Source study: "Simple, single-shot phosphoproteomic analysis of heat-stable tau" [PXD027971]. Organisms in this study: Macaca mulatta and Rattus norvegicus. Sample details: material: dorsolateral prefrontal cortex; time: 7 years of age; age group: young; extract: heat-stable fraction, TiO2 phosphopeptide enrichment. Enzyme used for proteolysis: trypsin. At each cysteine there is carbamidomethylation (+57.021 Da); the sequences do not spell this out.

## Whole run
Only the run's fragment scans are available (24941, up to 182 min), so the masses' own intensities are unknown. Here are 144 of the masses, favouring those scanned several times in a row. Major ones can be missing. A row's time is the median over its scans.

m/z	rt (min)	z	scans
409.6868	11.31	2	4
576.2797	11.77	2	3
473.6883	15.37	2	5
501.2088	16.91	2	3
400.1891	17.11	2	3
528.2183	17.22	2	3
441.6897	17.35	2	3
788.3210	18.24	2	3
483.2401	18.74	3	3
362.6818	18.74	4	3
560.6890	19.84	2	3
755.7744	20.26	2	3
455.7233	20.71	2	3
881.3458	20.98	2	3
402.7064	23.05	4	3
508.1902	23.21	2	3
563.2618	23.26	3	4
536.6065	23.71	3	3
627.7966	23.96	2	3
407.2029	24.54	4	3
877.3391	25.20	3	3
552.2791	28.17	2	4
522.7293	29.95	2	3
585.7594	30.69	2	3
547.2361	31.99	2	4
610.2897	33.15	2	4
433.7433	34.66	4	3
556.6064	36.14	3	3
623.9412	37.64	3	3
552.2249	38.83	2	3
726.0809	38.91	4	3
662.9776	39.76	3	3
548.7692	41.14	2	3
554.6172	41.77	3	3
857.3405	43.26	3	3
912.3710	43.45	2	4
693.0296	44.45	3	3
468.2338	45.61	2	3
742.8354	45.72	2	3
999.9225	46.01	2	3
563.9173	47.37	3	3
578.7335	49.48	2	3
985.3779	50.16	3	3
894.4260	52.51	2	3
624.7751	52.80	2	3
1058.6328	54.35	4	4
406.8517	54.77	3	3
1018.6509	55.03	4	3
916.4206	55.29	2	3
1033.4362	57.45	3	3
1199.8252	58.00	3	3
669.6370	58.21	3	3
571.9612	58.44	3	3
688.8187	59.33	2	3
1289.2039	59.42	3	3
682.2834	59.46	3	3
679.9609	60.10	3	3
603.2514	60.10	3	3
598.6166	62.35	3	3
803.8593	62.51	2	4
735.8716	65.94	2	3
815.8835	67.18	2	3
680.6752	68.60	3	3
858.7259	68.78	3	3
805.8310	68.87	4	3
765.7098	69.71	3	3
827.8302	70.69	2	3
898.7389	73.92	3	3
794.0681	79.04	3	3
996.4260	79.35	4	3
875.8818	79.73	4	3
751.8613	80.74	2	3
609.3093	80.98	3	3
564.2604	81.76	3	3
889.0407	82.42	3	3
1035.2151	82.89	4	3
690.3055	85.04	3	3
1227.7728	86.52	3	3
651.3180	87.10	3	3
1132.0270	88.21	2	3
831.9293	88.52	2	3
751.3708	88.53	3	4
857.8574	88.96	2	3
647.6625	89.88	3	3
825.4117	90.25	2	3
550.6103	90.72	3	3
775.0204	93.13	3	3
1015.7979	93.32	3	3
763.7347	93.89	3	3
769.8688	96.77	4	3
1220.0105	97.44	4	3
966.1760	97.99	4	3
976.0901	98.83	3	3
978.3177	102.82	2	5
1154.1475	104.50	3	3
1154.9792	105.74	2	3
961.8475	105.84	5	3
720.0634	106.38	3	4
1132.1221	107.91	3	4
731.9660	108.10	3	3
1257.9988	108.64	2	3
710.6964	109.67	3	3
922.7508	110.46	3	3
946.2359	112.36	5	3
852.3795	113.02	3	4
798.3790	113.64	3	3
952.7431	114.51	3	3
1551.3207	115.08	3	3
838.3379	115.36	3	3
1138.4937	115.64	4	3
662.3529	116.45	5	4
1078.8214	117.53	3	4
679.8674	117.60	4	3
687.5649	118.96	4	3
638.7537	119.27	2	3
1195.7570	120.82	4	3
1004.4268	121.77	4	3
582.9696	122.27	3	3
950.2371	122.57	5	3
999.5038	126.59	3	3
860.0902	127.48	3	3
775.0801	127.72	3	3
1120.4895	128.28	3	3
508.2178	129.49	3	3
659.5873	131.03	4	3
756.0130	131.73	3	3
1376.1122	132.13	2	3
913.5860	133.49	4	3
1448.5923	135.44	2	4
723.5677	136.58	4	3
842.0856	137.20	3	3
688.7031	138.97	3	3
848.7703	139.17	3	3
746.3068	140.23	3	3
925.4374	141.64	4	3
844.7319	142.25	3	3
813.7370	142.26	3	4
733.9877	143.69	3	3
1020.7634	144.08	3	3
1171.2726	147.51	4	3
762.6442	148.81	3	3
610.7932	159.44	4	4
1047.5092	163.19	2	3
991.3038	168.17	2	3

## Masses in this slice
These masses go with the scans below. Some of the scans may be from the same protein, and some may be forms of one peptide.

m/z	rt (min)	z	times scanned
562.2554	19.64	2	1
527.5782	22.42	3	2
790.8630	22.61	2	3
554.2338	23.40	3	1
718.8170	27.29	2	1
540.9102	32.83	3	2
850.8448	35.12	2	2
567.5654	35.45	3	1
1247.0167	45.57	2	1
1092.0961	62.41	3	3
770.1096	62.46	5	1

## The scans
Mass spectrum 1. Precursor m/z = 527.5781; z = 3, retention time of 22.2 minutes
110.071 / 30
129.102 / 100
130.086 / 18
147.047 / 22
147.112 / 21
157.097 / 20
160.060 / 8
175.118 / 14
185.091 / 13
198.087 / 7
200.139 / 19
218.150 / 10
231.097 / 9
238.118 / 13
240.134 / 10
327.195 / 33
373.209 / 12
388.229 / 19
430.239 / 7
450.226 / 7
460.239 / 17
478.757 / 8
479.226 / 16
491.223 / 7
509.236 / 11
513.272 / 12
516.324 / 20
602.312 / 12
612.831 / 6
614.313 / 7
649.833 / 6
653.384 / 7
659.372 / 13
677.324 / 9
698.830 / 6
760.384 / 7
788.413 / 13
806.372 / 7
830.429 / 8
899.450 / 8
Ion assignments: 147.112 -> y1 +K | 373.209 -> y3 +PE | 460.239 -> y4 +S | 659.372 -> y6 +AK | 788.413 -> y7 +E | 478.757 -> y9^2 +PA | 129.102 -> y1-H2O | 130.086 -> y1-NH3 | 513.272 -> y10-H3PO4^2 | 612.831 -> y12-H3PO4^2 | 231.097 -> a2
Matches: {"EEAKS[+79.9663]PAEAKSPEK": "99%"}

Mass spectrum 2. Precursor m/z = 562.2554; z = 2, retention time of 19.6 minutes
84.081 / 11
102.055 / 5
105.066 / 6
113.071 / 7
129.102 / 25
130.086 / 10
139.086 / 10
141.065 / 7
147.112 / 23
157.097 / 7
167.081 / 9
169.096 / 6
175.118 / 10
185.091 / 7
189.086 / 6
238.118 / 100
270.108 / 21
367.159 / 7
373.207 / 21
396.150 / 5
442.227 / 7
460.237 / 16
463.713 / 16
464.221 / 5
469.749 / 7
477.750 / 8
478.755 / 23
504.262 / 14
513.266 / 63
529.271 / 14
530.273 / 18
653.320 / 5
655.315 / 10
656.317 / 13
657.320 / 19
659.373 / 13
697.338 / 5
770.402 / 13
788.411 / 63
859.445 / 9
Relative to scan 1, this peptide measures about 457.22 Da lighter. Shared peaks include that scan's y1, y3, y4, y6, y7 and y9^2.
Ion assignments: 147.112 -> y1 +K | 373.207 -> y3 +PE | 460.237 -> y4 +S | 659.373 -> y6 +AK | 788.411 -> y7 +E | 859.445 -> y8 +A | 478.755 -> y9^2 +P | 129.102 -> y1-H2O | 130.086 -> y1-NH3 | 442.227 -> y4-H2O | 770.402 -> y7-H2O | 469.749 -> y9-H2O^2 | 167.081 -> b2-H3PO4 | 238.118 -> b3-H3PO4 | 367.159 -> b4-H3PO4 | 653.320 -> b7-H3PO4 | 513.266 -> precursor-H3PO4^2 | 157.097 -> internal SP-CO | 169.096 -> internal PA | 185.091 -> internal SP | 84.081 -> imm(K-NH3) | 102.055 -> imm(E)
Matches: {"S[+79.9663]PAEAKSPEK": "99%"}

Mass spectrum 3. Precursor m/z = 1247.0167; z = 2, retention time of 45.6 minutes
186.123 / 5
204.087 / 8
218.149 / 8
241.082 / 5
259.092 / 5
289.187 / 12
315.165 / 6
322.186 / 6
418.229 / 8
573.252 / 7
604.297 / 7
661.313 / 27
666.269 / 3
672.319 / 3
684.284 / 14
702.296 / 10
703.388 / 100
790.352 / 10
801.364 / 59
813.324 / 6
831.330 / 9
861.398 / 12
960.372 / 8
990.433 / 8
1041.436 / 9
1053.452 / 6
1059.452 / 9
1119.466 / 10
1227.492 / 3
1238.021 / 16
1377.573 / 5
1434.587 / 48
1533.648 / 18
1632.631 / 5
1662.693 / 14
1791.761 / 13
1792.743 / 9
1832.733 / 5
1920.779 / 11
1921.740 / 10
Ion assignments: 218.149 -> y2 +AK | 289.187 -> y3 +A | 418.229 -> y4 +E | 604.297 -> y6 +GE | 661.313 -> y7 +G | 790.352 -> y8 +E | 861.398 -> y9 +A | 990.433 -> y10 +E | 1119.466 -> y11 +E | 1377.573 -> y13 +EE | 1434.587 -> y14 +G | 1533.648 -> y15 +V | 1662.693 -> y16 +E | 1791.761 -> y17 +E | 1920.779 -> y18 +E | 1053.452 -> y20^2 +GK | 259.092 -> b2 +EE | 573.252 -> b5 +EGK | 702.296 -> b6 +E | 831.330 -> b7 +E | 960.372 -> b8 +E | 1059.452 -> b9 +V | 1632.631 -> b14 | 1832.733 -> b16 +AE | 241.082 -> b2-H2O | 684.284 -> b6-H2O | 813.324 -> b7-H2O | 1041.436 -> b9-H2O | 1227.492 -> b11-H2O | 1238.021 -> precursor-H2O^2 | 186.123 -> internal GK | 315.165 -> internal EGK
Matches: {"EEEGKEEEVGEEEEAEGGEEAAK": "99%"}

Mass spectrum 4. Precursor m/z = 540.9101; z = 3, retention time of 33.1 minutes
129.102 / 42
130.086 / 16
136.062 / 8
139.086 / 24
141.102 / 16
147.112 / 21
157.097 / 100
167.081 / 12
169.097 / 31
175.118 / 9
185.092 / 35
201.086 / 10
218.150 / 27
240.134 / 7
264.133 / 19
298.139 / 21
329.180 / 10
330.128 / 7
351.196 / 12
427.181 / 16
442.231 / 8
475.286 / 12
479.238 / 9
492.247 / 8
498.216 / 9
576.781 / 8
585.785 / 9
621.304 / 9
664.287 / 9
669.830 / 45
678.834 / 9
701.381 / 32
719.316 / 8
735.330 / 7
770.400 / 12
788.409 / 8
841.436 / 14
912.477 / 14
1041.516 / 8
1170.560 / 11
Ion assignments: 147.112 -> y1 +K | 218.150 -> y2 +A | 475.286 -> y4 +KE | 701.381 -> y6 +PE | 351.196 -> y6^2 | 185.092 -> b2 +SP | 129.102 -> y1-H2O | 130.086 -> y1-NH3 | 329.180 -> y3-H2O | 770.400 -> y7-H3PO4 | 841.436 -> y8-H3PO4 | 912.477 -> y9-H3PO4 | 1041.516 -> y10-H3PO4 | 1170.560 -> y11-H3PO4 | 585.785 -> y11-H3PO4^2 | 621.304 -> y12-H3PO4^2 | 669.830 -> y13-H3PO4^2 | 167.081 -> b2-H2O | 264.133 -> b3-H2O | 664.287 -> b7-H2O | 735.330 -> b8-H2O | 157.097 -> a2 | 141.102 -> internal PA-CO | 169.097 -> internal PA | 201.086 -> internal AE | 298.139 -> internal PAE | 330.128 -> internal AEE | 427.181 -> internal PAEE | 498.216 -> internal PAEEA
Matches: {"SPPAEEAAS[+79.9663]PEKEAK": "99%"}

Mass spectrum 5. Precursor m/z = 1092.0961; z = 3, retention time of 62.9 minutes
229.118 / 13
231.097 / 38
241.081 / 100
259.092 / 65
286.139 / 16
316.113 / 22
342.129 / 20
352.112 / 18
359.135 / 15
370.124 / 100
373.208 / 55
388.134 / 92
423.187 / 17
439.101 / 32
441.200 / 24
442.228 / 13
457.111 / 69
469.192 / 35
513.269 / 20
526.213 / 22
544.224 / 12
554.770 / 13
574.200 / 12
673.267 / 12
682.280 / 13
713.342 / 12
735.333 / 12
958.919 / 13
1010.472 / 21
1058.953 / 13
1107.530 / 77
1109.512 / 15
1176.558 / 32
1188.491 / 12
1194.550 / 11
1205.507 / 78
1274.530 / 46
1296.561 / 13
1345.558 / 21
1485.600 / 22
Ion assignments: 373.208 -> y3 +PEK | 682.280 -> y6 +AAS[+79.9663] | 1205.507 -> y11 | 259.092 -> b2 +EE | 388.134 -> b3 +E | 544.224 -> b5 +VG | 673.267 -> b6 +E | 442.228 -> y4-H3PO4 | 513.269 -> y5-H3PO4 | 713.342 -> y7-H3PO4 | 1010.472 -> y10-H3PO4 | 1107.530 -> y11-H3PO4 | 1188.491 -> y11-NH3 | 1274.530 -> y12-H3PO4 | 958.919 -> y19-H3PO4^2 | 1058.953 -> y21-H3PO4^2 | 1345.558 -> y26-H3PO4^2 | 241.081 -> b2-H2O | 370.124 -> b3-H2O | 469.192 -> b4-H2O | 526.213 -> b5-H2O | 231.097 -> a2 | 229.118 -> internal EV | 286.139 -> internal EVG | 316.113 -> internal GEE
Matches: {"EEEVGEEEEAEGGEEAAKS[+79.9663]PPAEEAAS[+79.9663]PEK": "99%"}

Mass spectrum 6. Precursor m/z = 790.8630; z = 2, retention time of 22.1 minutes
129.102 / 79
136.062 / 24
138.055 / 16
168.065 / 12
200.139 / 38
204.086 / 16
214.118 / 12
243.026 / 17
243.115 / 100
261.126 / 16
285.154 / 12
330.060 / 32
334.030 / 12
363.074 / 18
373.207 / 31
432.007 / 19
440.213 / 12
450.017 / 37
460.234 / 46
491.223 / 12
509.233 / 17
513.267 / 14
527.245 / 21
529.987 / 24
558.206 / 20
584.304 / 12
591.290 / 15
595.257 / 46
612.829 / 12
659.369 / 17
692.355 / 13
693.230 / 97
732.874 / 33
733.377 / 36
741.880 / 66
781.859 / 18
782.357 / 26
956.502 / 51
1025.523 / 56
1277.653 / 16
Same neutral mass as scan 1, in a different charge state and at about the same time. The peaks in common include that scan's y3, y4 and y6.
Ion assignments: 373.207 -> y3 +PEK | 460.234 -> y4 +S | 659.369 -> y6 +AK | 956.502 -> y9 +PAE | 129.102 -> y1-H2O | 1025.523 -> y10-H3PO4 | 513.267 -> y10-H3PO4^2 | 612.829 -> y12-H3PO4^2 | 440.213 -> b4-H2O | 527.245 -> b5-H3PO4 | 741.880 -> precursor-H3PO4^2 | 781.859 -> precursor-H2O^2 | 782.357 -> precursor-NH3^2 | 584.304 -> internal PAEAKS
Matches: {"EEAKS[+79.9663]PAEAKSPEK": "90%"}

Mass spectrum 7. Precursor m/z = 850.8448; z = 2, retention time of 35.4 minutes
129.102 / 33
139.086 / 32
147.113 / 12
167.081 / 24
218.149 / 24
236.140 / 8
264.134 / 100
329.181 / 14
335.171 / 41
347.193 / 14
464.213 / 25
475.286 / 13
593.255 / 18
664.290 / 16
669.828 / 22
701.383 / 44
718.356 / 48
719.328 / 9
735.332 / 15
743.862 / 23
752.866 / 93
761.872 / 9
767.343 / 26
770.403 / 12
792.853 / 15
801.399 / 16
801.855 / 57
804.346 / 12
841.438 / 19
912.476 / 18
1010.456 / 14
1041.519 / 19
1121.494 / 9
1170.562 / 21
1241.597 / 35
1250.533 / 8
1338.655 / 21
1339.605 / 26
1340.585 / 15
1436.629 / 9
Against scan 4, this peptide measures about 79.97 Da heavier. Shared peaks include that scan's y1, y2, y4 and y6.
Ion assignments: 147.113 -> y1 +K | 218.149 -> y2 +A | 347.193 -> y3 +E | 475.286 -> y4 +K | 701.383 -> y6 +PE | 1010.456 -> y9 +AAS[+79.9663] | 1436.629 -> y13 | 767.343 -> y14^2 +P | 129.102 -> y1-H2O | 329.181 -> y3-H2O | 770.403 -> y7-H3PO4 | 841.438 -> y8-H3PO4 | 912.476 -> y9-H3PO4 | 1041.519 -> y10-H3PO4 | 1121.494 -> y10-H2O | 1170.562 -> y11-H3PO4 | 1250.533 -> y11-H2O | 1241.597 -> y12-H3PO4 | 1338.655 -> y13-H3PO4 | 669.828 -> y13-H3PO4^2 | 718.356 -> y14-H3PO4^2 | 167.081 -> b2-H3PO4 | 264.134 -> b3-H3PO4 | 335.171 -> b4-H3PO4 | 464.213 -> b5-H3PO4 | 593.255 -> b6-H3PO4 | 664.290 -> b7-H3PO4 | 735.332 -> b8-H3PO4 | 801.855 -> precursor-H3PO4^2
Matches: {"S[+79.9663]PPAEEAAS[+79.9663]PEKEAK": "99%"}

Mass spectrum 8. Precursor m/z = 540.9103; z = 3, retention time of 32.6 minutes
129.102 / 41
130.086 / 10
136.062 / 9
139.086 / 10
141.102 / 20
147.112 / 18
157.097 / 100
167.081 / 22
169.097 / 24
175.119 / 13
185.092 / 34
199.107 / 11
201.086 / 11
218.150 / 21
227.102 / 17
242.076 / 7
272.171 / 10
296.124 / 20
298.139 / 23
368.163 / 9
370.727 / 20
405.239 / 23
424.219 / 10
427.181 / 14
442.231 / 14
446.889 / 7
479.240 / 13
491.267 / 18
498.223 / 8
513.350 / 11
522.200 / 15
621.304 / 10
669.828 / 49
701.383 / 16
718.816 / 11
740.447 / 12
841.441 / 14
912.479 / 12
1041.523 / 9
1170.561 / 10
Same precursor as scan 4. Recurring here: that scan's b2, y1, y2 and y6.
Ion assignments: 147.112 -> y1 +K | 218.150 -> y2 +A | 701.383 -> y6 | 718.816 -> y13^2 | 185.092 -> b2 +SP | 129.102 -> y1-H2O | 130.086 -> y1-NH3 | 841.441 -> y8-H3PO4 | 912.479 -> y9-H3PO4 | 1041.523 -> y10-H3PO4 | 1170.561 -> y11-H3PO4 | 621.304 -> y12-H3PO4^2 | 669.828 -> y13-H3PO4^2 | 167.081 -> b2-H2O | 157.097 -> a2 | 141.102 -> internal PA-CO | 169.097 -> internal PA | 199.107 -> internal PE-CO | 201.086 -> internal AE | 227.102 -> internal PE | 298.139 -> internal PAE | 427.181 -> internal PAEE
Matches: {"SPPAEEAAS[+79.9663]PEKEAK": "99%"}

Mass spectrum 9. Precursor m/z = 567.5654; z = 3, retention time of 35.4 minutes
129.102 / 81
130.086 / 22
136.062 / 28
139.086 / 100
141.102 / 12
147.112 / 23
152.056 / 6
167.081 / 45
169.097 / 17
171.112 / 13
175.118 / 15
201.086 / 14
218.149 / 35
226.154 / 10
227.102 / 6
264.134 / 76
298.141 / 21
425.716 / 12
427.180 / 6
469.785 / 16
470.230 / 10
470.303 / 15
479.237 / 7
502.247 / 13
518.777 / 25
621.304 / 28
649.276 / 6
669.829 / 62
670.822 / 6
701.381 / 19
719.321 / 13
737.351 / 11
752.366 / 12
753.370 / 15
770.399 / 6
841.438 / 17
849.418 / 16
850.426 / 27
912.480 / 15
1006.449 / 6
Same neutral mass as scan 7, at another charge and at about the same time. The peaks in common include scan 7's y1, y2 and y6.
Ion assignments: 147.112 -> y1 +K | 218.149 -> y2 +A | 701.381 -> y6 | 129.102 -> y1-H2O | 130.086 -> y1-NH3 | 770.399 -> y7-H3PO4 | 841.438 -> y8-H3PO4 | 912.480 -> y9-H3PO4 | 621.304 -> y12-H3PO4^2 | 669.829 -> y13-H3PO4^2 | 167.081 -> b2-H3PO4 | 264.134 -> b3-H3PO4 | 298.141 -> internal PAE | 427.180 -> internal PAEE
Matches: {"S[+79.9663]PPAEEAAS[+79.9663]PEKEAK": "99%"}

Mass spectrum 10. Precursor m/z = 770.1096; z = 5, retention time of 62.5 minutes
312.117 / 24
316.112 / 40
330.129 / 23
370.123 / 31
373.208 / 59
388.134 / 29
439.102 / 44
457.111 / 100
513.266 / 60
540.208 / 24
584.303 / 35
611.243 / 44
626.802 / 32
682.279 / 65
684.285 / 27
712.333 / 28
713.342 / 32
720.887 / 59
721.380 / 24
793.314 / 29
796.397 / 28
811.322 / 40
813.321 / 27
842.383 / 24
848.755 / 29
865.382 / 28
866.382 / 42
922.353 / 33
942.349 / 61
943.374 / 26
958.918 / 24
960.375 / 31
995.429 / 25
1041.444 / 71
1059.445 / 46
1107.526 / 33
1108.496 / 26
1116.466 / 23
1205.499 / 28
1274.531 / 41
Compared with scan 5, this peptide measures about 572.25 Da heavier. The peaks in common include that scan's b3, y3, y6 and y11. Moved by the same mass: scan 5's b5 to 1116.466 (b10 here).
Ion assignments: 373.208 -> y3 +PEK | 540.208 -> y4 +S[+79.9663] | 611.243 -> y5 +A | 682.279 -> y6 +A | 811.322 -> y7 +E | 1205.499 -> y11 | 388.134 -> b3 +EEE | 960.375 -> b8 | 1059.445 -> b9 +V | 1116.466 -> b10 +G | 513.266 -> y5-H3PO4 | 584.303 -> y6-H3PO4 | 713.342 -> y7-H3PO4 | 793.314 -> y7-H2O | 842.383 -> y8-H3PO4 | 922.353 -> y8-H2O | 1107.526 -> y11-H3PO4 | 1274.531 -> y12-H3PO4 | 958.918 -> y19-H3PO4^2 | 370.123 -> b3-H2O | 684.285 -> b6-H2O | 813.321 -> b7-H2O | 1041.444 -> b9-H2O | 312.117 -> internal EEA-H2O | 316.112 -> internal EEG | 330.129 -> internal EEA
Matches: {"EEEGKEEEVGEEEEAEGGEEAAKS[+79.9663]PPAEEAAS[+79.9663]PEK": "90%"}

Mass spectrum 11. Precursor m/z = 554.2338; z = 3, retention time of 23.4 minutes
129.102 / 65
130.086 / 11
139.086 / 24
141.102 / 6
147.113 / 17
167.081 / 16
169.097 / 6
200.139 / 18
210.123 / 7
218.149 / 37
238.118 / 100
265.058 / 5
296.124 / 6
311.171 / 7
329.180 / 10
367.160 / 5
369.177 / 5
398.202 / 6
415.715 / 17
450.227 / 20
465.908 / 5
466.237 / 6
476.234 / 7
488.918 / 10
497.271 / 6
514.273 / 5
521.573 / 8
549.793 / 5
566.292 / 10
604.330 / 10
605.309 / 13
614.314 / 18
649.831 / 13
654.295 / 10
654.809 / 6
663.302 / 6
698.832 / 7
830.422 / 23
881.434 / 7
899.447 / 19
Ion assignments: 147.113 -> y1 +K | 218.149 -> y2 +A | 476.234 -> y4 +EE | 604.330 -> y5 +K | 830.422 -> y7 +PE | 415.715 -> y7^2 | 663.302 -> y11^2 | 265.058 -> b2 +S[+79.9663]P | 129.102 -> y1-H2O | 130.086 -> y1-NH3 | 200.139 -> y2-H2O | 329.180 -> y3-H2O | 899.447 -> y8-H3PO4 | 450.227 -> y8-H3PO4^2 | 514.273 -> y9-H3PO4^2 | 549.793 -> y10-H3PO4^2 | 614.314 -> y11-H3PO4^2 | 654.295 -> y11-H2O^2 | 649.831 -> y12-H3PO4^2 | 167.081 -> b2-H3PO4 | 238.118 -> b3-H3PO4 | 367.160 -> b4-H3PO4 | 566.292 -> b6-H3PO4 | 521.573 -> precursor-H3PO4^3 | 141.102 -> internal PA-CO | 169.097 -> internal PA | 369.177 -> internal PAEA | 497.271 -> internal PAEAK
Matches: {"S[+79.9663]PAEAKS[+79.9663]PEKEEAK": "99%"}

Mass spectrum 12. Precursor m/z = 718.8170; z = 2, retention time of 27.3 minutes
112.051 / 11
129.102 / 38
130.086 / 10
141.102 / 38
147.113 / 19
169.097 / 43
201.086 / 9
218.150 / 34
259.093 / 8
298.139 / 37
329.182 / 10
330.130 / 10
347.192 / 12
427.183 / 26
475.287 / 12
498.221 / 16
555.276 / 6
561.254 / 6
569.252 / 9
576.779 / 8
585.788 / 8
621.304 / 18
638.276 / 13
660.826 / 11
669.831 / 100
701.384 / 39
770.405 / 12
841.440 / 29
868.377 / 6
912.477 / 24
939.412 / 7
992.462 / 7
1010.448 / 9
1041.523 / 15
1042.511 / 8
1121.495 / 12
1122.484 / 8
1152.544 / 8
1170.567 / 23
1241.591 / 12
Relative to scan 4, the neutral mass is about 184.09 Da lighter. The peaks in common include scan 4's y1, y2, y4 and y6.
Ion assignments: 147.113 -> y1 +K | 218.150 -> y2 +A | 347.192 -> y3 +E | 475.287 -> y4 +K | 701.384 -> y6 +PE | 868.377 -> y7 +S[+79.9663] | 939.412 -> y8 +A | 1010.448 -> y9 +A | 169.097 -> b2 +PA | 298.139 -> b3 +E | 427.183 -> b4 +E | 498.221 -> b5 +A | 569.252 -> b6 +A | 129.102 -> y1-H2O | 130.086 -> y1-NH3 | 329.182 -> y3-H2O | 770.405 -> y7-H3PO4 | 841.440 -> y8-H3PO4 | 912.477 -> y9-H3PO4 | 1041.523 -> y10-H3PO4 | 1122.484 -> y10-NH3 | 1170.567 -> y11-H3PO4 | 585.788 -> y11-H3PO4^2 | 1241.591 -> y12-H3PO4 | 621.304 -> y12-H3PO4^2 | 638.276 -> b7-H3PO4 | 992.462 -> b10-H3PO4 | 561.254 -> b11-H3PO4^2 | 141.102 -> a2 | 669.831 -> precursor-H3PO4^2 | 201.086 -> internal AE | 259.093 -> internal EE | 330.130 -> internal AEE | 555.276 -> internal PEKEA
Matches: {"PAEEAAS[+79.9663]PEKEAK": "99%"}

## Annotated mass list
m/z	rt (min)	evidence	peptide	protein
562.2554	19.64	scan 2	S[+79.9663]PAEAKSPEK	NEFH
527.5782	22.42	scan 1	EEAKS[+79.9663]PAEAKSPEK	NEFH
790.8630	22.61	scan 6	EEAKS[+79.9663]PAEAKSPEK	NEFH
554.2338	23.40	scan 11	S[+79.9663]PAEAKS[+79.9663]PEKEEAK	NEFH
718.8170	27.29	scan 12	PAEEAAS[+79.9663]PEKEAK	NEFH
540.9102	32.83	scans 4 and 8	SPPAEEAAS[+79.9663]PEKEAK	NEFH
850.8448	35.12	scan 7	S[+79.9663]PPAEEAAS[+79.9663]PEKEAK	NEFH
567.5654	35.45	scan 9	S[+79.9663]PPAEEAAS[+79.9663]PEKEAK	NEFH
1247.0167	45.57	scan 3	EEEGKEEEVGEEEEAEGGEEAAK	a variant or close relative of NEFH
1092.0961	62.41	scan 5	EEEVGEEEEAEGGEEAAKS[+79.9663]PPAEEAAS[+79.9663]PEK	a variant or close relative of NEFH
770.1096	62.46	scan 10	EEEGKEEEVGEEEEAEGGEEAAKS[+79.9663]PPAEEAAS[+79.9663]PEK	a variant or close relative of NEFH

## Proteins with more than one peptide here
- Scans 1, 2, 3, 4, 5, 6, 7, 8, 9, 10, 11 and 12: 8 peptides of Neurofilament heavy polypeptide (NEFH, A0A5F7ZGF5) or of its close relatives.